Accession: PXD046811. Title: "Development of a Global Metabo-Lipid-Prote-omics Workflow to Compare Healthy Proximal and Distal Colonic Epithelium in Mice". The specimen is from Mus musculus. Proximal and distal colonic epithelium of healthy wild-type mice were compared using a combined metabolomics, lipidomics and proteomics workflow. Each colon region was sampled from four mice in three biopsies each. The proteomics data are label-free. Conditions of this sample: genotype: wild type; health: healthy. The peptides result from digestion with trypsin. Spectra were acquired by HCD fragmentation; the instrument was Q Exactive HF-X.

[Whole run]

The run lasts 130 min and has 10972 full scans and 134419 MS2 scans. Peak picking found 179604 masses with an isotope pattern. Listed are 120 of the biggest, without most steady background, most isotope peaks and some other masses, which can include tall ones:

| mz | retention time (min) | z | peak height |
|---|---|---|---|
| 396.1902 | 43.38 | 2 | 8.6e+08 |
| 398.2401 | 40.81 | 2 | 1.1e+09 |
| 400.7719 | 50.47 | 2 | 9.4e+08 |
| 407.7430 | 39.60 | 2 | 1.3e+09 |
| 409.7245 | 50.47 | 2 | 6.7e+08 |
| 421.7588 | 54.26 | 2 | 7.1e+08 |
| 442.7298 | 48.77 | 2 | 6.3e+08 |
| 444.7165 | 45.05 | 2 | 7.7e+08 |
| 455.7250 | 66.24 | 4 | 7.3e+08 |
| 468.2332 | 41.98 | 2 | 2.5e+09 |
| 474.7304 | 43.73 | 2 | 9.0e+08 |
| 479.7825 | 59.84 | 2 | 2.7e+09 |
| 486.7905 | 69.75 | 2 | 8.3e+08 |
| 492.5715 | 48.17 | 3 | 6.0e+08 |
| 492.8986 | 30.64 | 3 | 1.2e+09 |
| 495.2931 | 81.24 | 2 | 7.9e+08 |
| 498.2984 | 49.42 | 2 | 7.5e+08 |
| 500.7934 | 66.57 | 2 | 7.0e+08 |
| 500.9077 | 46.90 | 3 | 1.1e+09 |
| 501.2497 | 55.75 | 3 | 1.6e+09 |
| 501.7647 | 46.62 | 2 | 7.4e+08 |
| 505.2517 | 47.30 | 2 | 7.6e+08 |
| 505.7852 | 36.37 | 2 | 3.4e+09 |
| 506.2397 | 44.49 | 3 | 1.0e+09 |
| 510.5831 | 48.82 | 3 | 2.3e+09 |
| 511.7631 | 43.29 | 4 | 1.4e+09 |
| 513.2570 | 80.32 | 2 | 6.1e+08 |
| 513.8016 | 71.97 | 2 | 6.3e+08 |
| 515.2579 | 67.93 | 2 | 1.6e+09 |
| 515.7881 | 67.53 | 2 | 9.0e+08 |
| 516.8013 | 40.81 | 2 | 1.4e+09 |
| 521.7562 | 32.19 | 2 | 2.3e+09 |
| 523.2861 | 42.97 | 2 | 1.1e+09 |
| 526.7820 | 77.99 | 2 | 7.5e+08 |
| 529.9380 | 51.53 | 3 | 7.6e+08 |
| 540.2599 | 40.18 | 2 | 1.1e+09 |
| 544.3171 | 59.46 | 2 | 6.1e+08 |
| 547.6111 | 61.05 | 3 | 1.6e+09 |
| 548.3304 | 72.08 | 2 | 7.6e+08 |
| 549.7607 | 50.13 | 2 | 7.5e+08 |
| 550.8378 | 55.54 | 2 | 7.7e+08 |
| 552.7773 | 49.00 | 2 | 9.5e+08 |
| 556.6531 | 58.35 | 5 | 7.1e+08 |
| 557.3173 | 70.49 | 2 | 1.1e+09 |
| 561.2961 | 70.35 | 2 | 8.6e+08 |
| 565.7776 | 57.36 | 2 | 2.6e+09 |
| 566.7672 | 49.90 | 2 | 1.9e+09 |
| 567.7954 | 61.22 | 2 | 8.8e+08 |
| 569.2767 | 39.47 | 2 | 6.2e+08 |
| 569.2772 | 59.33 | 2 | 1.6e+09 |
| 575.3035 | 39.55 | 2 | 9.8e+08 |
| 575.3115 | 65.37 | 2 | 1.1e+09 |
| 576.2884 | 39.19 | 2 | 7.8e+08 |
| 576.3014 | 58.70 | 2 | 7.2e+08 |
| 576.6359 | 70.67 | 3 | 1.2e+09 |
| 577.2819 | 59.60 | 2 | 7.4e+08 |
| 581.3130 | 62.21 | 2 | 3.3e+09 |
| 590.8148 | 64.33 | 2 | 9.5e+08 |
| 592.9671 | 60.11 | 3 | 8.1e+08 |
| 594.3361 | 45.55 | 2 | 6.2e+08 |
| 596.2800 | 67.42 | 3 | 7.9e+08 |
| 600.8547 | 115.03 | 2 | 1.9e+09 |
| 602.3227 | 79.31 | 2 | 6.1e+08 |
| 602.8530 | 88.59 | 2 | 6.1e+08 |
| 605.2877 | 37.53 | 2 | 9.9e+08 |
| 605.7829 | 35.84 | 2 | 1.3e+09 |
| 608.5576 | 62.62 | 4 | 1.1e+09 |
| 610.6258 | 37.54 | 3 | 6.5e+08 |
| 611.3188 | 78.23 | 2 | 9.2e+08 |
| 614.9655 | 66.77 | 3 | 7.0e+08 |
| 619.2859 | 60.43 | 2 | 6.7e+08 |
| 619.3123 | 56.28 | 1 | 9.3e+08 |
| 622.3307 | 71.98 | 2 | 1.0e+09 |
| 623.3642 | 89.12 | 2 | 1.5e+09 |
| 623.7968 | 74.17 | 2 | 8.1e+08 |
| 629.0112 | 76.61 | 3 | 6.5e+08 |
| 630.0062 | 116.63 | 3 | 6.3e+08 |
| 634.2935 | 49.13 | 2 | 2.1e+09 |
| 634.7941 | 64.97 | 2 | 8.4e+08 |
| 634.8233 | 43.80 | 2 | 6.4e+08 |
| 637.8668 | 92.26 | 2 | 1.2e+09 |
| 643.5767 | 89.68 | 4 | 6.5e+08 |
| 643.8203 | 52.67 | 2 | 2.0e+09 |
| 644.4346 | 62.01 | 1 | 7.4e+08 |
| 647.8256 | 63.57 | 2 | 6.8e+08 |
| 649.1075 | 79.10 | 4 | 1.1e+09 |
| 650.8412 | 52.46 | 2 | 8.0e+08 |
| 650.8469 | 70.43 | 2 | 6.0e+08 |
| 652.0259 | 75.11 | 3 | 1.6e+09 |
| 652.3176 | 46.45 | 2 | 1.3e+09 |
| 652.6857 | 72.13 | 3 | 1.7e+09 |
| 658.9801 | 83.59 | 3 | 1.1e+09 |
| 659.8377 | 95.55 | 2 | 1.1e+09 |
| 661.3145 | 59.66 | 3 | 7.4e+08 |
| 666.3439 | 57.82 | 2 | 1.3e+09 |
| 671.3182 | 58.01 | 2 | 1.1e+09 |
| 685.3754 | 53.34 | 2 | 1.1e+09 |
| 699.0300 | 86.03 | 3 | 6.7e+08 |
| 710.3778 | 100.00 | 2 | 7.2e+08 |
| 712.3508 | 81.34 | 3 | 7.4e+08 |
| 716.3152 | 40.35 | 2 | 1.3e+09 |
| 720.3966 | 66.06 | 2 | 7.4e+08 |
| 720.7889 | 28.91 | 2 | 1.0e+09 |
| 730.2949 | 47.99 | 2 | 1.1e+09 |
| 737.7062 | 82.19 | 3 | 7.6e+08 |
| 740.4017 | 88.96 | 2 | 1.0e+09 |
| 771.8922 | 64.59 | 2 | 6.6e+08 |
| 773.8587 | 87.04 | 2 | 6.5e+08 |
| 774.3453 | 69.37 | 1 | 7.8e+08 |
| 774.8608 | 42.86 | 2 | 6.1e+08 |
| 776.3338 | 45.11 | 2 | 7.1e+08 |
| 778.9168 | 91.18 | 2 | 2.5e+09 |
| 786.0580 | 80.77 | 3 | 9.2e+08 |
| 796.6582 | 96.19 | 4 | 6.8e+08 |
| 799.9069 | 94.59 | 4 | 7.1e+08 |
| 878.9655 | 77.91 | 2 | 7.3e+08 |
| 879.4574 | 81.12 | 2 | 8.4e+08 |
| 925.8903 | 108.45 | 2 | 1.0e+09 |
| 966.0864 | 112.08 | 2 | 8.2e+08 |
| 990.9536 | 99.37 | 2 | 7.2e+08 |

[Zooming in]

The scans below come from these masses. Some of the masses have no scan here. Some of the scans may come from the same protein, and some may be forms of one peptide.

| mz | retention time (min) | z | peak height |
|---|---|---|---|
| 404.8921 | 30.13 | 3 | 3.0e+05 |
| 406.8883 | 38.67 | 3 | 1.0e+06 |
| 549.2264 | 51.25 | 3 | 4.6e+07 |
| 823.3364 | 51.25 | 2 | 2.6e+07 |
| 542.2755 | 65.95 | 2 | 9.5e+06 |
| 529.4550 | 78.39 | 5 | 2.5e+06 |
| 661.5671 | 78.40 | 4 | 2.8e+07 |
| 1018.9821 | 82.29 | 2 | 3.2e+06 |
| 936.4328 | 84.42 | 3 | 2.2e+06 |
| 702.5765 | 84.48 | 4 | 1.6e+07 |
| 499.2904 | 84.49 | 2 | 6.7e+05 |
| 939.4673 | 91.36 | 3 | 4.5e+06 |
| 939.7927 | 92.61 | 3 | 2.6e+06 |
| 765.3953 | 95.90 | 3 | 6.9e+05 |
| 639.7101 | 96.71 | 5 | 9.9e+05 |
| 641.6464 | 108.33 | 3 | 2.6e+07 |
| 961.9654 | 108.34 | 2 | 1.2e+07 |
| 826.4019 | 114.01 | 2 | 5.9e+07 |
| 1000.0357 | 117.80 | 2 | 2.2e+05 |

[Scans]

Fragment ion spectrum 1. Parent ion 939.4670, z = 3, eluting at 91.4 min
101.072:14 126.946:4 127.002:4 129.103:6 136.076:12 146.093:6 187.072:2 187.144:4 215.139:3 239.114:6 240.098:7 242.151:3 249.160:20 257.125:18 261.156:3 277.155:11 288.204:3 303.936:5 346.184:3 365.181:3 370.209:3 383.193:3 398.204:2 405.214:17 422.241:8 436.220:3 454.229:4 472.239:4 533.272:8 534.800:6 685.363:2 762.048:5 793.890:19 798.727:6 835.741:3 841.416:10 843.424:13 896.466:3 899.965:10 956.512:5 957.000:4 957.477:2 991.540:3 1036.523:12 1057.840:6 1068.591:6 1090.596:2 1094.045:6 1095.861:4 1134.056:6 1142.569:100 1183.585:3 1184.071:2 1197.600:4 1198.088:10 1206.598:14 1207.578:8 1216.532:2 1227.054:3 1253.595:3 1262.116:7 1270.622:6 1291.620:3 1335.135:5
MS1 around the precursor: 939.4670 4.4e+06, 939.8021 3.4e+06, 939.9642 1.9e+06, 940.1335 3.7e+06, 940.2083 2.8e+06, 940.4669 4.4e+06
Ranking: {"YLQQPDC(+57.02)LLVGTNMDNRLPLENGR": 0.99}
Peak labels:
101.072 14 imm. Q
126.946 4 ?
127.002 4 ?
129.103 6 ?
136.076 12 imm. Y
146.093 6 ?
187.072 2 ?
187.144 4 ?
215.139 3 ?
239.114 6 ?
240.098 7 ?
242.151 3 int LQ
249.160 20 a2
257.125 18 int QQ
261.156 3 ?
277.155 11 b2
288.204 3 ?
303.936 5 ?
346.184 3 y3
365.181 3 ?
370.209 3 int LQQ
383.193 3 ?
398.204 2 ?
405.214 17 b3
422.241 8 ?
436.220 3 ?
454.229 4 int PLEN
472.239 4 ?
533.272 8 b4
534.800 6 y9++
685.363 2 y6
762.048 5 ?
793.890 19 y14++
798.727 6 ?
835.741 3 ?
841.416 10 ?
843.424 13 y15++
896.466 3 ?
899.965 10 y16++
956.512 5 y17++
957.000 4 ?
957.477 2 ?
991.540 3 ?
1036.523 12 y18++
1057.840 6 ?
1068.591 6 y9
1090.596 2 ?
1094.045 6 y19++
1095.861 4 ?
1134.056 6 y20-NH3++
1142.569 100 y20++
1183.585 3 ?
1184.071 2 ?
1197.600 4 ?
1198.088 10 y21-NH3++
1206.598 14 y21++
1207.578 8 ?
1216.532 2 ?
1227.054 3 ?
1253.595 3 ?
1262.116 7 y22-NH3++
1270.622 6 y22++
1291.620 3 ?
1335.135 5 ?

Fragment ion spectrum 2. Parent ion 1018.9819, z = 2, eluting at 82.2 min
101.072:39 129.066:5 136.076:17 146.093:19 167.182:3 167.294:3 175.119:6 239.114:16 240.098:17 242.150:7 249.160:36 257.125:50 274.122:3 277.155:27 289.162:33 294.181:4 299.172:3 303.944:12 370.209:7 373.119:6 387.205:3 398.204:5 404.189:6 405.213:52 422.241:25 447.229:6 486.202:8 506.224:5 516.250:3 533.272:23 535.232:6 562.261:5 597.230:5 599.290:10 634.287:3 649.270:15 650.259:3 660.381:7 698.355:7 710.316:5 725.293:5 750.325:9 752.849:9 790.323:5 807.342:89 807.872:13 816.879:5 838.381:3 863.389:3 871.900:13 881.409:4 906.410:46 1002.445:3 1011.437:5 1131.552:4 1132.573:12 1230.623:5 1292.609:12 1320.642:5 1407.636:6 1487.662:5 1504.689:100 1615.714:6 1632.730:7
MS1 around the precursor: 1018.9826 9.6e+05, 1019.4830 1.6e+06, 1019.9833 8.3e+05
Against scan 1, this peptide measures about 779.43 Da lighter. Recurring here: that scan's b2, b3 and b4. Moved by the same mass, divided by the ion's charge: that scan's y9 to 289.16 (y2 here), y20++ to 752.85 (y13++ here), y21++ to 816.88 (y14++ here).
Ranking: {"YLQQPDC(+57.02)LLVGTNMDNR": 0.99}
Peak labels:
101.072 39 imm. Q
129.066 5 ?
136.076 17 imm. Y
146.093 19 ?
167.182 3 ?
167.294 3 ?
175.119 6 y1
239.114 16 ?
240.098 17 ?
242.150 7 int LQ
249.160 36 a2
257.125 50 int QQ
274.122 3 int C(+57.02)L
277.155 27 b2
289.162 33 y2
294.181 4 ?
299.172 3 ?
303.944 12 ?
370.209 7 int LQQ
373.119 6 int PDC(+57.02)
387.205 3 b3-H2O
398.204 5 ?
404.189 6 y3
405.213 52 b3
422.241 25 ?
447.229 6 ?
486.202 8 int PDC(+57.02)L
506.224 5 ?
516.250 3 b4-NH3
533.272 23 b4
535.232 6 y4
562.261 5 ?
597.230 5 ?
599.290 10 int PDC(+57.02)LL
634.287 3 ?
649.270 15 y5
650.259 3 ?
660.381 7 ?
698.355 7 int PDC(+57.02)LLV
710.316 5 ?
725.293 5 ?
750.325 9 y6
752.849 9 y13++
790.323 5 y7-NH3
807.342 89 y7
807.872 13 y14-H2O++
816.879 5 y14++
838.381 3 ?
863.389 3 ?
871.900 13 y15-H2O++
881.409 4 ?
906.410 46 y8
1002.445 3 ?
1011.437 5 ?
1131.552 4 b9
1132.573 12 y10
1230.623 5 b10
1292.609 12 y11
1320.642 5 ?
1407.636 6 y12
1487.662 5 y13-NH3
1504.689 100 y13
1615.714 6 y14-NH3
1632.730 7 ?

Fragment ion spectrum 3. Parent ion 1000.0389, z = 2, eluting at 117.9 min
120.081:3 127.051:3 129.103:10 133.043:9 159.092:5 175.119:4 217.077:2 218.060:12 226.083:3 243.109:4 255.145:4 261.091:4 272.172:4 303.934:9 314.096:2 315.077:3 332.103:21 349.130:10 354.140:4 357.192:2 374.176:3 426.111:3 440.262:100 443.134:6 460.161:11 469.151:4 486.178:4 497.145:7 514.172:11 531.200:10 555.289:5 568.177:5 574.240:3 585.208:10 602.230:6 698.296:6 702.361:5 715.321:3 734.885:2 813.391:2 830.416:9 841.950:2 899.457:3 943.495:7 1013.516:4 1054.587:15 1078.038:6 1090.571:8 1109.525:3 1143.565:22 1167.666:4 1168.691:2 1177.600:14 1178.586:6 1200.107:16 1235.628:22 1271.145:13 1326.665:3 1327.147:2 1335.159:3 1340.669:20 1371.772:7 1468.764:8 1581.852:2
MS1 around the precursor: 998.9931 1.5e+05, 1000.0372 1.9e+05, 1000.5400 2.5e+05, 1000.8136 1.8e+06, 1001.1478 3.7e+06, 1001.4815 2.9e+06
Ranking: {"AVWAEAGFLPEAELLNLR": 0.60}
Peak labels:
120.081 3 imm. F
127.051 3 ?
129.103 10 ?
133.043 9 ?
159.092 5 imm. W
175.119 4 y1
217.077 2 ?
218.060 12 ?
226.083 3 ?
243.109 4 ?
255.145 4 ?
261.091 4 ?
272.172 4 ?
303.934 9 ?
314.096 2 ?
315.077 3 ?
332.103 21 ?
349.130 10 ?
354.140 4 ?
357.192 2 b3
374.176 3 ?
426.111 3 ?
440.262 100 ?
443.134 6 ?
460.161 11 ?
469.151 4 ?
486.178 4 ?
497.145 7 ?
514.172 11 ?
531.200 10 ?
555.289 5 ?
568.177 5 ?
574.240 3 ?
585.208 10 ?
602.230 6 ?
698.296 6 ?
702.361 5 ?
715.321 3 ?
734.885 2 ?
813.391 2 ?
830.416 9 ?
841.950 2 ?
899.457 3 ?
943.495 7 ?
1013.516 4 ?
1054.587 15 y9
1078.038 6 ?
1090.571 8 ?
1109.525 3 ?
1143.565 22 ?
1167.666 4 y10
1168.691 2 ?
1177.600 14 ?
1178.586 6 ?
1200.107 16 ?
1235.628 22 ?
1271.145 13 ?
1326.665 3 ?
1327.147 2 ?
1335.159 3 ?
1340.669 20 ?
1371.772 7 y12
1468.764 8 ?
1581.852 2 ?

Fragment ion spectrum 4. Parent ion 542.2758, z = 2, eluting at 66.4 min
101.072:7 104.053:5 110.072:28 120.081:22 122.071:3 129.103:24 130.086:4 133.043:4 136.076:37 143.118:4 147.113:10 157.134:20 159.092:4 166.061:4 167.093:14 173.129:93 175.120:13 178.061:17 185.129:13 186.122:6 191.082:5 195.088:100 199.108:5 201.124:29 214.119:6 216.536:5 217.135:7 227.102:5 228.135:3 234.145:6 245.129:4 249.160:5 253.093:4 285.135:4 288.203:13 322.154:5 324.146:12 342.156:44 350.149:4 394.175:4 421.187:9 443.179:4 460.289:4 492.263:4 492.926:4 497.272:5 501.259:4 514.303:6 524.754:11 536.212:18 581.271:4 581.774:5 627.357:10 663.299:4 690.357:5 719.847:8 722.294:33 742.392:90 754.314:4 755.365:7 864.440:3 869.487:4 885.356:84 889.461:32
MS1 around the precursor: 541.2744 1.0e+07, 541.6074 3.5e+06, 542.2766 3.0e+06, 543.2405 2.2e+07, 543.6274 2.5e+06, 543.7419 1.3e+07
Ranking: {"GHFPMPELR": 0.99}
Peak labels:
101.072 7 ?
104.053 5 imm. M
110.072 28 imm. H
120.081 22 imm. F
122.071 3 ?
129.103 24 ?
130.086 4 ?
133.043 4 ?
136.076 37 ?
143.118 4 ?
147.113 10 ?
157.134 20 ?
159.092 4 ?
166.061 4 ?
167.093 14 a2
173.129 93 ?
175.120 13 y1
178.061 17 ?
185.129 13 ?
186.122 6 ?
191.082 5 ?
195.088 100 b2
199.108 5 ?
201.124 29 ?
214.119 6 ?
216.536 5 ?
217.135 7 ?
227.102 5 ?
228.135 3 ?
234.145 6 ?
245.129 4 ?
249.160 5 ?
253.093 4 ?
285.135 4 ?
288.203 13 y2
322.154 5 ?
324.146 12 b3-H2O
342.156 44 b3
350.149 4 ?
394.175 4 ?
421.187 9 ?
443.179 4 ?
460.289 4 ?
492.263 4 ?
492.926 4 ?
497.272 5 y4-NH3
501.259 4 ?
514.303 6 y4
524.754 11 ?
536.212 18 ?
581.271 4 ?
581.774 5 ?
627.357 10 ?
663.299 4 ?
690.357 5 ?
719.847 8 ?
722.294 33 ?
742.392 90 y6
754.314 4 ?
755.365 7 ?
864.440 3 ?
869.487 4 ?
885.356 84 ?
889.461 32 y7
Looks chimeric with: TVYWDRDM [z=2] - 201.12 (b2), 421.19 (y3), 536.21 (y4), 722.29 (y5), 885.36 (y6)

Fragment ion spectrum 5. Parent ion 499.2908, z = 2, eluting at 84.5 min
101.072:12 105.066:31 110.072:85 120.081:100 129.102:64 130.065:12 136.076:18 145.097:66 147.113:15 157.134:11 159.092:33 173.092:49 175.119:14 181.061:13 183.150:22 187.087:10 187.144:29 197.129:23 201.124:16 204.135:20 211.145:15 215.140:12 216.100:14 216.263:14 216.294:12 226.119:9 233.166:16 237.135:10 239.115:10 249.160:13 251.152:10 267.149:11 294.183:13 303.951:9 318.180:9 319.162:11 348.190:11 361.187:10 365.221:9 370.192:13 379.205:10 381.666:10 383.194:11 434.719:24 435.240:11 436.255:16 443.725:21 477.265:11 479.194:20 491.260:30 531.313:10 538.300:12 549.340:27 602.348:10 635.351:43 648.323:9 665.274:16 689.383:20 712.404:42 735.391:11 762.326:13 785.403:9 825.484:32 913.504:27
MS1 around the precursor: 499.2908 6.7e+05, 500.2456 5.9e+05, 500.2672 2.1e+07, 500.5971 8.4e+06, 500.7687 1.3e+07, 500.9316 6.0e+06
Ranking: {"TALYLAAFK": 0.99}
Peak labels:
101.072 12 ?
105.066 31 ?
110.072 85 ?
120.081 100 imm. F
129.102 64 y1-H2O
130.065 12 ?
136.076 18 imm. Y
145.097 66 a2
147.113 15 y1
157.134 11 ?
159.092 33 ?
173.092 49 b2
175.119 14 ?
181.061 13 ?
183.150 22 ?
187.087 10 ?
187.144 29 ?
197.129 23 ?
201.124 16 ?
204.135 20 ?
211.145 15 ?
215.140 12 ?
216.100 14 ?
216.263 14 ?
216.294 12 ?
226.119 9 ?
233.166 16 ?
237.135 10 ?
239.115 10 ?
249.160 13 ?
251.152 10 ?
267.149 11 ?
294.183 13 y2
303.951 9 ?
318.180 9 ?
319.162 11 ?
348.190 11 y3-NH3
361.187 10 ?
365.221 9 y3
370.192 13 ?
379.205 10 ?
381.666 10 ?
383.194 11 ?
434.719 24 ?
435.240 11 ?
436.255 16 y4
443.725 21 ?
477.265 11 ?
479.194 20 ?
491.260 30 ?
531.313 10 ?
538.300 12 ?
549.340 27 y5
602.348 10 ?
635.351 43 ?
648.323 9 ?
665.274 16 ?
689.383 20 ?
712.404 42 y6
735.391 11 ?
762.326 13 ?
785.403 9 ?
825.484 32 y7
913.504 27 ?

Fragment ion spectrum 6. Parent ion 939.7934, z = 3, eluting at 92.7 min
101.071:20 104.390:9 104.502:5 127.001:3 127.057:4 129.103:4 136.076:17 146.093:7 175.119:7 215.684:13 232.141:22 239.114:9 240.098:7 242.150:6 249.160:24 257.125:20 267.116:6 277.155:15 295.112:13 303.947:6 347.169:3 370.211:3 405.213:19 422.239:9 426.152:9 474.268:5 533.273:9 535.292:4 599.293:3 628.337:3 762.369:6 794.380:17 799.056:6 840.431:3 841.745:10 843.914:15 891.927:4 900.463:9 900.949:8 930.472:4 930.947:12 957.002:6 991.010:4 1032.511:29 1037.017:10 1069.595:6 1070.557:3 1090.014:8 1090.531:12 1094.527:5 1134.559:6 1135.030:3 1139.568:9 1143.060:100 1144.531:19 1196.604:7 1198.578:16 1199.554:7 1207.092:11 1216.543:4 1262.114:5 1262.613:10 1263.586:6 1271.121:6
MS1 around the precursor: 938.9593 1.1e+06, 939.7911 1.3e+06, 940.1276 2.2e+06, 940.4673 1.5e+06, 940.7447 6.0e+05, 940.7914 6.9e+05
Compared with scan 1, this peptide measures about 0.98 Da heavier. Shared peaks include scan 1's b2, b3 and b4. Moved by the same mass, divided by the ion's charge: scan 1's y3 to 347.17, y9++ to 535.29, y14++ to 794.38, y15++ to 843.91, y16++ to 900.46.
Ranking: {"YLQQPDC(+57.02)LLVGTNMDNRLPLEN(+0.98)GR": 0.98}
Peak labels:
101.071 20 imm. Q
104.390 9 ?
104.502 5 ?
127.001 3 ?
127.057 4 ?
129.103 4 ?
136.076 17 imm. Y
146.093 7 ?
175.119 7 y1
215.684 13 ?
232.141 22 y2
239.114 9 ?
240.098 7 ?
242.150 6 int LQ
249.160 24 a2
257.125 20 int QQ
267.116 6 ?
277.155 15 b2
295.112 13 ?
303.947 6 ?
347.169 3 y3
370.211 3 int LQQ
405.213 19 b3
422.239 9 ?
426.152 9 ?
474.268 5 ?
533.273 9 b4
535.292 4 y9++
599.293 3 ?
628.337 3 ?
762.369 6 ?
794.380 17 y14++
799.056 6 ?
840.431 3 ?
841.745 10 ?
843.914 15 y15++
891.927 4 ?
900.463 9 y16++
900.949 8 ?
930.472 4 ?
930.947 12 ?
957.002 6 y17++
991.010 4 ?
1032.511 29 ?
1037.017 10 y18++
1069.595 6 y9
1070.557 3 ?
1090.014 8 ?
1090.531 12 ?
1094.527 5 y19++
1134.559 6 y20-NH3++
1135.030 3 ?
1139.568 9 ?
1143.060 100 y20++
1144.531 19 ?
1196.604 7 ?
1198.578 16 y21-NH3++
1199.554 7 ?
1207.092 11 y21++
1216.543 4 ?
1262.114 5 y22-H2O++
1262.613 10 y22-NH3++
1263.586 6 ?
1271.121 6 y22++

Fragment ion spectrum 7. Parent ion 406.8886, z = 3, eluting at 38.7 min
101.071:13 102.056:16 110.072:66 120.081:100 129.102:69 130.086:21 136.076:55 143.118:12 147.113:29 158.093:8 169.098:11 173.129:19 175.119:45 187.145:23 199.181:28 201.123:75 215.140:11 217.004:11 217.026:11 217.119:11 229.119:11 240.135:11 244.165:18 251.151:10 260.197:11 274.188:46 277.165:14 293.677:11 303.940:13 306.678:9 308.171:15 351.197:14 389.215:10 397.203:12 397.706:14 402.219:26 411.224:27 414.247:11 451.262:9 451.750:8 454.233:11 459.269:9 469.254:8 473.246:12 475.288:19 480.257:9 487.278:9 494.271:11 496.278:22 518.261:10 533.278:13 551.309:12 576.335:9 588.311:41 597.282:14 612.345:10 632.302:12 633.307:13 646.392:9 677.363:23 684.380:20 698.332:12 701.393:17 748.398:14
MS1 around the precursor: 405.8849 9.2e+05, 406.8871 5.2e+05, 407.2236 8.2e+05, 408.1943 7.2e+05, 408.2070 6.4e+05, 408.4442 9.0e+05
Ranking: {"TLHQYTGSALK": 0.85}
Peak labels:
101.071 13 imm. Q
102.056 16 ?
110.072 66 imm. H
120.081 100 ?
129.102 69 y1-H2O
130.086 21 y1-NH3
136.076 55 imm. Y
143.118 12 ?
147.113 29 y1
158.093 8 ?
169.098 11 ?
173.129 19 ?
175.119 45 ?
187.145 23 a2
199.181 28 ?
201.123 75 y4-NH3++
215.140 11 b2
217.004 11 ?
217.026 11 ?
217.119 11 ?
229.119 11 ?
240.135 11 ?
244.165 18 ?
251.151 10 ?
260.197 11 y2
274.188 46 ?
277.165 14 ?
293.677 11 ?
303.940 13 ?
306.678 9 ?
308.171 15 ?
351.197 14 ?
389.215 10 ?
397.203 12 ?
397.706 14 ?
402.219 26 ?
411.224 27 ?
414.247 11 ?
451.262 9 ?
451.750 8 ?
454.233 11 ?
459.269 9 ?
469.254 8 ?
473.246 12 ?
475.288 19 y5
480.257 9 b4
487.278 9 ?
494.271 11 ?
496.278 22 ?
518.261 10 ?
533.278 13 ?
551.309 12 ?
576.335 9 y6
588.311 41 ?
597.282 14 ?
612.345 10 ?
632.302 12 ?
633.307 13 ?
646.392 9 ?
677.363 23 ?
684.380 20 ?
698.332 12 ?
701.393 17 ?
748.398 14 ?

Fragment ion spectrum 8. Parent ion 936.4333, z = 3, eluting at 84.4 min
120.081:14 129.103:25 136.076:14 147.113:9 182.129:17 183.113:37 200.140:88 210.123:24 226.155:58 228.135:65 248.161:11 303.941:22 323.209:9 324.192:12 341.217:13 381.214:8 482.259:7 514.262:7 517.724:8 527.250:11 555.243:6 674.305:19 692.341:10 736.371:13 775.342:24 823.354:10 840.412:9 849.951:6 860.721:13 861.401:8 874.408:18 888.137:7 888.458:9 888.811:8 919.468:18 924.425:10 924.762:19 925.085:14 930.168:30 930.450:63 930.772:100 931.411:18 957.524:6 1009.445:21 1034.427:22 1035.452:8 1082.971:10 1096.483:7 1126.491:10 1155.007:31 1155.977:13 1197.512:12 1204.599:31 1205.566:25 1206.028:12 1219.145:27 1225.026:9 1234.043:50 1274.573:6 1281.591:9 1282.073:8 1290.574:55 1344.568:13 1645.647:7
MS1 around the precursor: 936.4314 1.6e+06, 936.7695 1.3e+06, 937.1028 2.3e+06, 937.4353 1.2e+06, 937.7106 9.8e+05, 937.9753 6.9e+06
Ranking: {"QVIGTGSFFPKGEDFYC(+57.02)VTC(+57.02)HETK": 0.99}
Peak labels:
120.081 14 imm. F
129.103 25 y1-H2O
136.076 14 imm. Y
147.113 9 y1
182.129 17 ?
183.113 37 ?
200.140 88 a2
210.123 24 b2-H2O
226.155 58 int PK
228.135 65 b2
248.161 11 y2
303.941 22 ?
323.209 9 b3-H2O
324.192 12 b3-NH3
341.217 13 b3
381.214 8 b4-NH3
482.259 7 b5-NH3
514.262 7 y4
517.724 8 y8++
527.250 11 int PKGED
555.243 6 ?
674.305 19 y5
692.341 10 ?
736.371 13 ?
775.342 24 y6
823.354 10 ?
840.412 9 ?
849.951 6 ?
860.721 13 y22+++
861.401 8 ?
874.408 18 y7
888.137 7 ?
888.458 9 ?
888.811 8 ?
919.468 18 b9-H2O
924.425 10 ?
924.762 19 ?
925.085 14 ?
930.168 30 ?
930.450 63 ?
930.772 100 prec-NH3+++
931.411 18 ?
957.524 6 ?
1009.445 21 y16++
1034.427 22 y8
1035.452 8 ?
1082.971 10 y17++
1096.483 7 ?
1126.491 10 y18++
1155.007 31 y19++
1155.977 13 ?
1197.512 12 y9
1204.599 31 ?
1205.566 25 ?
1206.028 12 ?
1219.145 27 ?
1225.026 9 y21-H2O++
1234.043 50 y21++
1274.573 6 ?
1281.591 9 y22-H2O++
1282.073 8 y22-NH3++
1290.574 55 y22++
1344.568 13 y10
1645.647 7 y13

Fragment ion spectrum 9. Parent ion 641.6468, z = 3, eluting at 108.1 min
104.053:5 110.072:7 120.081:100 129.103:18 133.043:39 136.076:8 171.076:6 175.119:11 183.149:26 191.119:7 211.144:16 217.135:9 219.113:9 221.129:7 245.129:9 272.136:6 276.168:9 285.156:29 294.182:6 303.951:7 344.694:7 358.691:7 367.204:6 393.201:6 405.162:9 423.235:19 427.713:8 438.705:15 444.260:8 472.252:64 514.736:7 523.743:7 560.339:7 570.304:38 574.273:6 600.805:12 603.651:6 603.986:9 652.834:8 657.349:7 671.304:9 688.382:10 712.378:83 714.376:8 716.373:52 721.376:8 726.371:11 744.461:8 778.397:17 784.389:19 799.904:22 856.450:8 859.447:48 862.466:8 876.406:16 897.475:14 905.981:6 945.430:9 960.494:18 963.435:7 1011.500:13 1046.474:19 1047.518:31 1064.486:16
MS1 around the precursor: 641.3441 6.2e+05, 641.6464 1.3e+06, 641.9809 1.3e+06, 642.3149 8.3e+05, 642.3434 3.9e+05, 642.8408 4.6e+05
Ranking: {"DRTVPFC(+57.02)STFAAFFTR": 0.99}
Peak labels:
104.053 5 ?
110.072 7 ?
120.081 100 imm. F
129.103 18 ?
133.043 39 imm. C(cam)
136.076 8 ?
171.076 6 ?
175.119 11 y1
183.149 26 ?
191.119 7 int FA-CO
211.144 16 ?
217.135 9 int PF-CO
219.113 9 int FA
221.129 7 ?
245.129 9 int PF
272.136 6 b2
276.168 9 y2
285.156 29 b5++
294.182 6 ?
303.951 7 ?
344.694 7 ?
358.691 7 b6++
367.204 6 ?
393.201 6 ?
405.162 9 int PFC(+57.02)
423.235 19 y3
427.713 8 ?
438.705 15 b7++
444.260 8 a4
472.252 64 b4
514.736 7 ?
523.743 7 b9-H2O++
560.339 7 ?
570.304 38 y4
574.273 6 ?
600.805 12 ?
603.651 6 ?
603.986 9 ?
652.834 8 ?
657.349 7 ?
671.304 9 ?
688.382 10 a6
712.378 83 y6
714.376 8 ?
716.373 52 b6
721.376 8 ?
726.371 11 ?
744.461 8 ?
778.397 17 ?
784.389 19 ?
799.904 22 ?
856.450 8 ?
859.447 48 y7
862.466 8 ?
876.406 16 b7
897.475 14 ?
905.981 6 ?
945.430 9 b8-H2O
960.494 18 y8
963.435 7 b8
1011.500 13 ?
1046.474 19 b9-H2O
1047.518 31 y9
1064.486 16 b9

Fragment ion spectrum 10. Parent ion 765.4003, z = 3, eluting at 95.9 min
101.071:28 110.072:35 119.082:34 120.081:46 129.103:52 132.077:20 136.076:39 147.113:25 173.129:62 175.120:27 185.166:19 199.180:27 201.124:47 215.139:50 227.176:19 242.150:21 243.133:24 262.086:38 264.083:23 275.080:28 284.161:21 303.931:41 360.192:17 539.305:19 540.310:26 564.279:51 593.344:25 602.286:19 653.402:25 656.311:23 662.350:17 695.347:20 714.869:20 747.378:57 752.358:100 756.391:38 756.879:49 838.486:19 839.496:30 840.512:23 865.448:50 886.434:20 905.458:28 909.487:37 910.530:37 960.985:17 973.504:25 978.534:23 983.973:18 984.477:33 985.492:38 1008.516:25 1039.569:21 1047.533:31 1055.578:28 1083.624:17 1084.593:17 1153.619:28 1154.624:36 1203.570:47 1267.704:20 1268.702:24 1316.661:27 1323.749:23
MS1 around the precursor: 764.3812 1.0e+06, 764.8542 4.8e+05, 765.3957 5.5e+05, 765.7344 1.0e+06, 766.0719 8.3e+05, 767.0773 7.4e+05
Ranking: {"TVMVGDRLDTDILLGSTC(+57.02)SLK": 0.90}
Peak labels:
101.071 28 ?
110.072 35 ?
119.082 34 ?
120.081 46 ?
129.103 52 y1-H2O
132.077 20 ?
136.076 39 ?
147.113 25 y1
173.129 62 a2
175.120 27 ?
185.166 19 ?
199.180 27 ?
201.124 47 b2
215.139 50 ?
227.176 19 ?
242.150 21 ?
243.133 24 ?
262.086 38 ?
264.083 23 ?
275.080 28 ?
284.161 21 ?
303.931 41 ?
360.192 17 ?
539.305 19 ?
540.310 26 ?
564.279 51 ?
593.344 25 ?
602.286 19 b11++
653.402 25 ?
656.311 23 ?
662.350 17 ?
695.347 20 y6
714.869 20 ?
747.378 57 ?
752.358 100 y7
756.391 38 ?
756.879 49 ?
838.486 19 ?
839.496 30 ?
840.512 23 ?
865.448 50 y8
886.434 20 ?
905.458 28 ?
909.487 37 ?
910.530 37 ?
960.985 17 ?
973.504 25 y18-NH3++
978.534 23 y9
983.973 18 ?
984.477 33 ?
985.492 38 ?
1008.516 25 ?
1039.569 21 ?
1047.533 31 y19++
1055.578 28 ?
1083.624 17 ?
1084.593 17 ?
1153.619 28 ?
1154.624 36 ?
1203.570 47 b11
1267.704 20 ?
1268.702 24 ?
1316.661 27 b12
1323.749 23 ?

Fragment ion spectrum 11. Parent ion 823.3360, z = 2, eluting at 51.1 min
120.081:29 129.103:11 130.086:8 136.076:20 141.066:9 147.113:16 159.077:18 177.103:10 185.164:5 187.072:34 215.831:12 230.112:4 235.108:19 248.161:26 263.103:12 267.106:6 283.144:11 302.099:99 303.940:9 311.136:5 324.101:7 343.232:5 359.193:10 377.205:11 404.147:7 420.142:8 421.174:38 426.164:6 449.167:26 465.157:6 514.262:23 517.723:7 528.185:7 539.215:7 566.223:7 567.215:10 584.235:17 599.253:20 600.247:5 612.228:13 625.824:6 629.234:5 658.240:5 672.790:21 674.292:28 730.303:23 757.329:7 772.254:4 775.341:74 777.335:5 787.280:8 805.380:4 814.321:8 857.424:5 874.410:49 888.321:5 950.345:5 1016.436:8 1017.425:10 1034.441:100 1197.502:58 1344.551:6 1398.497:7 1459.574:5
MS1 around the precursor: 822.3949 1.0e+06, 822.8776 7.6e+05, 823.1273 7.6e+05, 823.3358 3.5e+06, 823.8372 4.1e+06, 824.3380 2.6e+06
Compared with scan 8, this peptide measures about 1161.62 Da lighter. Shared peaks include that scan's y2, y4, y5, y6, y7, y8, y8++ and y9.
Ranking: {"GEDFYC(+57.02)VTC(+57.02)HETK": 0.99}
Peak labels:
120.081 29 imm. F
129.103 11 y1-H2O
130.086 8 y1-NH3
136.076 20 imm. Y
141.066 9 ?
147.113 16 y1
159.077 18 a2
177.103 10 ?
185.164 5 ?
187.072 34 b2
215.831 12 ?
230.112 4 ?
235.108 19 int DF-CO
248.161 26 y2
263.103 12 int DF
267.106 6 int HE
283.144 11 ?
302.099 99 b3
303.940 9 ?
311.136 5 ?
324.101 7 int YC(+57.02)
343.232 5 ?
359.193 10 y3-H2O
377.205 11 y3
404.147 7 ?
420.142 8 ?
421.174 38 a4
426.164 6 int DFY
449.167 26 b4
465.157 6 ?
514.262 23 y4
517.723 7 y8++
528.185 7 int TC(+57.02)HE
539.215 7 ?
566.223 7 ?
567.215 10 ?
584.235 17 a5
599.253 20 y9++
600.247 5 ?
612.228 13 b5
625.824 6 ?
629.234 5 ?
658.240 5 ?
672.790 21 y10++
674.292 28 y5
730.303 23 y11++
757.329 7 y6-H2O
772.254 4 b6
775.341 74 y6
777.335 5 ?
787.280 8 ?
805.380 4 ?
814.321 8 ?
857.424 5 ?
874.410 49 y7
888.321 5 ?
950.345 5 ?
1016.436 8 y8-H2O
1017.425 10 ?
1034.441 100 y8
1197.502 58 y9
1344.551 6 ?
1398.497 7 b11
1459.574 5 ?

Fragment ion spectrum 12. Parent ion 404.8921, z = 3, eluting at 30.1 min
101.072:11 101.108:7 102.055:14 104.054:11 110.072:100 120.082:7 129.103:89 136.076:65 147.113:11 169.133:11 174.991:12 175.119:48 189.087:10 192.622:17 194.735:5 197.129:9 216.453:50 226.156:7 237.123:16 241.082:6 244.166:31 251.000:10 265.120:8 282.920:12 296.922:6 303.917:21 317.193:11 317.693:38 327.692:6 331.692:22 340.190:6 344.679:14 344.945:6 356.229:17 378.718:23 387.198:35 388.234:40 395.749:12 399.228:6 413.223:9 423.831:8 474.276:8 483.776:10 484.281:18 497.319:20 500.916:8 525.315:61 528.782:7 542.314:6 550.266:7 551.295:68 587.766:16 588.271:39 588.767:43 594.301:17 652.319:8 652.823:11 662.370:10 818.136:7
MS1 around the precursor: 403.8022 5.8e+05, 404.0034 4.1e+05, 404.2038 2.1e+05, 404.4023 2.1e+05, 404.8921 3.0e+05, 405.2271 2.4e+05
Ranking: {"GRTPLHYAAAR": 0.99}
Peak labels:
101.072 11 ?
101.108 7 ?
102.055 14 ?
104.054 11 ?
110.072 100 imm. H
120.082 7 ?
129.103 89 ?
136.076 65 imm. Y
147.113 11 ?
169.133 11 ?
174.991 12 ?
175.119 48 y1
189.087 10 ?
192.622 17 ?
194.735 5 ?
197.129 9 ?
216.453 50 ?
226.156 7 ?
237.123 16 ?
241.082 6 ?
244.166 31 ?
251.000 10 ?
265.120 8 ?
282.920 12 ?
296.922 6 ?
303.917 21 ?
317.193 11 y3
317.693 38 ?
327.692 6 ?
331.692 22 b6++
340.190 6 ?
344.679 14 y6++
344.945 6 ?
356.229 17 ?
378.718 23 ?
387.198 35 ?
388.234 40 y4
395.749 12 ?
399.228 6 ?
413.223 9 b7++
423.831 8 ?
474.276 8 ?
483.776 10 ?
484.281 18 ?
497.319 20 a5
500.916 8 ?
525.315 61 b5
528.782 7 ?
542.314 6 ?
550.266 7 ?
551.295 68 y5
587.766 16 ?
588.271 39 ?
588.767 43 ?
594.301 17 ?
652.319 8 ?
652.823 11 ?
662.370 10 b6
818.136 7 ?

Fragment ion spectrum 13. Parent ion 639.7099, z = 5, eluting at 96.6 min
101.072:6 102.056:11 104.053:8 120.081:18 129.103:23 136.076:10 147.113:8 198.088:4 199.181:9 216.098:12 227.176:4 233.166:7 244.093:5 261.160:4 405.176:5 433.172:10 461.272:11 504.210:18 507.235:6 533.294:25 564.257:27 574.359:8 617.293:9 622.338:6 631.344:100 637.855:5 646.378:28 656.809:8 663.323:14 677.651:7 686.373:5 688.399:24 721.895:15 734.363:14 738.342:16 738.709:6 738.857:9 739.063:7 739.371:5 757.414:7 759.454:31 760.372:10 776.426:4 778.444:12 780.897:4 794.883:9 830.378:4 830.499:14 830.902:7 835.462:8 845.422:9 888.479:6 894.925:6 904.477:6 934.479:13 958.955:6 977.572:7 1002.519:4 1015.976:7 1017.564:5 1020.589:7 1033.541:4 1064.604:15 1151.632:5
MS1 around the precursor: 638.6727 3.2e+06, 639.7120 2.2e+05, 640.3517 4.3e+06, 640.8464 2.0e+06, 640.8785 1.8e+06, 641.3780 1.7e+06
Ranking: {"KEHPDRFIEC(+57.02)YIAEQNMVSIAVGC(+57.02)ATR": 0.90}
Peak labels:
101.072 6 imm. Q
102.056 11 imm. E
104.053 8 imm. M
120.081 18 imm. F
129.103 23 ?
136.076 10 imm. Y
147.113 8 ?
198.088 4 ?
199.181 9 ?
216.098 12 ?
227.176 4 ?
233.166 7 ?
244.093 5 ?
261.160 4 ?
405.176 5 ?
433.172 10 ?
461.272 11 ?
504.210 18 ?
507.235 6 y4
533.294 25 ?
564.257 27 y5
574.359 8 ?
617.293 9 ?
622.338 6 ?
631.344 100 ?
637.855 5 ?
646.378 28 ?
656.809 8 b10++
663.323 14 y6
677.651 7 b16+++
686.373 5 ?
688.399 24 ?
721.895 15 ?
734.363 14 y7
738.342 16 b11++
738.709 6 ?
738.857 9 ?
739.063 7 ?
739.371 5 ?
757.414 7 ?
759.454 31 ?
760.372 10 ?
776.426 4 ?
778.444 12 ?
780.897 4 ?
794.883 9 b12++
830.378 4 ?
830.499 14 ?
830.902 7 ?
835.462 8 ?
845.422 9 ?
888.479 6 ?
894.925 6 b14++
904.477 6 ?
934.479 13 y9
958.955 6 b15++
977.572 7 ?
1002.519 4 ?
1015.976 7 b16++
1017.564 5 ?
1020.589 7 ?
1033.541 4 y10
1064.604 15 ?
1151.632 5 ?
Looks chimeric with: KISELDAFLKEPALNEANLSNLK [z=4] - 147.11 (y1), 461.27 (y4), 574.36 (y5), 686.37 (b6), 688.40 (y6), 757.41 (b7), 888.48 (y8), 904.48 (b8), 1002.52 (y9), 1017.56 (b9)

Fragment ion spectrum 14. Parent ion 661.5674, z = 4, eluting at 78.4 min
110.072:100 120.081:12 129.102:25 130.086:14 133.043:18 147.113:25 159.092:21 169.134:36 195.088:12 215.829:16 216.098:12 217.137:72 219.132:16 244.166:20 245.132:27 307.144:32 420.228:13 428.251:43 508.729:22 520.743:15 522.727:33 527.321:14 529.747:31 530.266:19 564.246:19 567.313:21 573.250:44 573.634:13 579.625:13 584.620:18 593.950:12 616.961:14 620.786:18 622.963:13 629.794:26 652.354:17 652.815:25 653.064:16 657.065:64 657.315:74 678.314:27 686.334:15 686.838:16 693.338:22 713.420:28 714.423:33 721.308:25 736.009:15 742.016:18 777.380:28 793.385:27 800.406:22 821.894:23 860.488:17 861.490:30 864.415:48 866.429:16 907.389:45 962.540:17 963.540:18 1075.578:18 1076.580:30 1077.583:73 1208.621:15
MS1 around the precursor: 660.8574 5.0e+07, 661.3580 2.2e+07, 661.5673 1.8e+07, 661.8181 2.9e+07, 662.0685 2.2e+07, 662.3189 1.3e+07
Ranking: {"RC(+57.02)EAFGWHTIIVDGHSVEELC(+57.02)K": 0.99}
Peak labels:
110.072 100 imm. H
120.081 12 imm. F
129.102 25 y1-H2O
130.086 14 y1-NH3
133.043 18 imm. C(cam)
147.113 25 y1
159.092 21 imm. W
169.134 36 ?
195.088 12 int GH
215.829 16 ?
216.098 12 ?
217.137 72 ?
219.132 16 ?
244.166 20 ?
245.132 27 ?
307.144 32 y2
420.228 13 y3
428.251 43 ?
508.729 22 ?
520.743 15 y9-H2O++
522.727 33 b8++
527.321 14 ?
529.747 31 y9++
530.266 19 ?
564.246 19 b9-H2O++
567.313 21 ?
573.250 44 b9++
573.634 13 ?
579.625 13 y15+++
584.620 18 ?
593.950 12 b15+++
616.961 14 ?
620.786 18 b10-H2O++
622.963 13 b16+++
629.794 26 b10++
652.354 17 ?
652.815 25 ?
653.064 16 ?
657.065 64 prec-H2O++++
657.315 74 prec-NH3++++
678.314 27 y5
686.334 15 b11++
686.838 16 b11++ isotope
693.338 22 y12++
713.420 28 ?
714.423 33 ?
721.308 25 b6
736.009 15 ?
742.016 18 b19+++
777.380 28 y6
793.385 27 b13++
800.406 22 y14++
821.894 23 b14++
860.488 17 ?
861.490 30 ?
864.415 48 y7
866.429 16 ?
907.389 45 b7
962.540 17 ?
963.540 18 ?
1075.578 18 ?
1076.580 30 ?
1077.583 73 ?
1208.621 15 ?
Looks chimeric with: IMNTFSVVPSPK [z=2] - 244.17 (y2), 245.13 (b2), 428.25 (y4), 527.32 (y5), 713.42 (y7), 860.49 (y8), 1075.58 (y10)

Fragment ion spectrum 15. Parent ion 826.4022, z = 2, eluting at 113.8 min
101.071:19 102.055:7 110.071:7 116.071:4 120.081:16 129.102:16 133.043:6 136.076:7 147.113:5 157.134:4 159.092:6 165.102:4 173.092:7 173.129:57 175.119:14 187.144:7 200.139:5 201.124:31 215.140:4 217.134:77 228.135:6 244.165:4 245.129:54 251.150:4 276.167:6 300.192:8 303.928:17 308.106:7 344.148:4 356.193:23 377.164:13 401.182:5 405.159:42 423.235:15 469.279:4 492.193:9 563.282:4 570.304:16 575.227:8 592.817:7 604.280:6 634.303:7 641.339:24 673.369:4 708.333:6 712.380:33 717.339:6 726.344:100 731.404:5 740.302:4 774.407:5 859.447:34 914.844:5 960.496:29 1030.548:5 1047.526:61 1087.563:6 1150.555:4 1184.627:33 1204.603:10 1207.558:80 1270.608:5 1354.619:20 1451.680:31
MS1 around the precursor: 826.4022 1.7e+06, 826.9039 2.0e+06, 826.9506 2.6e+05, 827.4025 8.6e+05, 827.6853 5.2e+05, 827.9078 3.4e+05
Relative to scan 9, this peptide measures about 271.13 Da lighter. Shared peaks include that scan's y1, y2, y3, y4, y6, y7, y8 and y9. Moved by the same mass: scan 9's b4 to 201.12 (b2 here).
Ranking: {"TVPFC(+57.02)STFAAFFTR": 0.99}
Peak labels:
101.071 19 ?
102.055 7 ?
110.071 7 ?
116.071 4 ?
120.081 16 imm. F
129.102 16 ?
133.043 6 imm. C(cam)
136.076 7 ?
147.113 5 ?
157.134 4 ?
159.092 6 ?
165.102 4 ?
173.092 7 ?
173.129 57 a2
175.119 14 y1
187.144 7 ?
200.139 5 ?
201.124 31 b2
215.140 4 ?
217.134 77 int PF-CO
228.135 6 ?
244.165 4 ?
245.129 54 int PF
251.150 4 ?
276.167 6 y2
300.192 8 ?
303.928 17 ?
308.106 7 int FC(+57.02)
344.148 4 ?
356.193 23 ?
377.164 13 ?
401.182 5 ?
405.159 42 int PFC(+57.02)
423.235 15 y3
469.279 4 ?
492.193 9 int PFC(+57.02)S
563.282 4 ?
570.304 16 y4
575.227 8 ?
592.817 7 ?
604.280 6 y10++
634.303 7 ?
641.339 24 y5
673.369 4 ?
708.333 6 ?
712.380 33 y6
717.339 6 y12-H2O++
726.344 100 y12++
731.404 5 ?
740.302 4 int PFC(+57.02)STF
774.407 5 ?
859.447 34 y7
914.844 5 ?
960.496 29 y8
1030.548 5 ?
1047.526 61 y9
1087.563 6 ?
1150.555 4 ?
1184.627 33 ?
1204.603 10 ?
1207.558 80 y10
1270.608 5 ?
1354.619 20 y11
1451.680 31 y12

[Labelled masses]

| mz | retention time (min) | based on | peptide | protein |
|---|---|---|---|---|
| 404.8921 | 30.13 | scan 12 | GRTPLHYAAAR | Ankrd44 |
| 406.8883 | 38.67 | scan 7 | TLHQYTGSALK | - |
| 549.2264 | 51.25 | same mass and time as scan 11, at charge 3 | GEDFYC(+57.02)VTC(+57.02)HETK | Fhl1 |
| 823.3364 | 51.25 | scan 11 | GEDFYC(+57.02)VTC(+57.02)HETK | Fhl1 |
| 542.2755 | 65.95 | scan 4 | GHFPMPELR | Itga1 |
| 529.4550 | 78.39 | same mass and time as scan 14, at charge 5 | RC(+57.02)EAFGWHTIIVDGHSVEELC(+57.02)K | Tkt |
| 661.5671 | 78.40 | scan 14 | RC(+57.02)EAFGWHTIIVDGHSVEELC(+57.02)K | Tkt |
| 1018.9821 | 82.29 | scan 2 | YLQQPDC(+57.02)LLVGTNMDNR | Pgp |
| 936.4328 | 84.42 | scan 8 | QVIGTGSFFPKGEDFYC(+57.02)VTC(+57.02)HETK | Fhl1 |
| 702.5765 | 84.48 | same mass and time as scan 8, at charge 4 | QVIGTGSFFPKGEDFYC(+57.02)VTC(+57.02)HETK | Fhl1 |
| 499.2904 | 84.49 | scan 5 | TALYLAAFK | Ankrd44 |
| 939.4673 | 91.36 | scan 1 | YLQQPDC(+57.02)LLVGTNMDNRLPLENGR | Pgp |
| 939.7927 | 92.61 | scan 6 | YLQQPDC(+57.02)LLVGTNMDNRLPLEN(+0.98)GR | Pgp |
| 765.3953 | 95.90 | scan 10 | TVMVGDRLDTDILLGSTC(+57.02)SLK | Pgp |
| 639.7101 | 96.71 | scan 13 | KEHPDRFIEC(+57.02)YIAEQNMVSIAVGC(+57.02)ATR | Tkt |
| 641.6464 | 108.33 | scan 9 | DRTVPFC(+57.02)STFAAFFTR | Tkt |
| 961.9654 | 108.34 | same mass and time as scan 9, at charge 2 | DRTVPFC(+57.02)STFAAFFTR | Tkt |
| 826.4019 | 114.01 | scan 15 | TVPFC(+57.02)STFAAFFTR | Tkt |
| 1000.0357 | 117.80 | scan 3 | AVWAEAGFLPEAELLNLR (uncertain) | Tkt, if the peptide is right |

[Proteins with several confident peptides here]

- Scans 1, 2, 6 and 10: 3 peptides of Glycerol-3-phosphate phosphatase (Pgp, Q8CHP8). These scans cover residues 187-210 and 255-275 of its 321 residues.
- Scans 5 and 12: 2 peptides of Serine/threonine-protein phosphatase 6 regulatory ankyrin repeat subunit B (Ankrd44, B2RXR6). These scans cover residues 602-610 and 736-746 of its 993 residues.
- Scans 8 and 11: 2 peptides of Four and a half LIM domains protein 1 (Fhl1, P97447). These scans cover residues 134-157 of its 280 residues.
- Scans 9, 13, 14 and 15: 4 peptides of Transketolase (Tkt, P40142). These scans cover residues 205-226 and 353-395 of its 623 residues. Scan 3 may belong here too.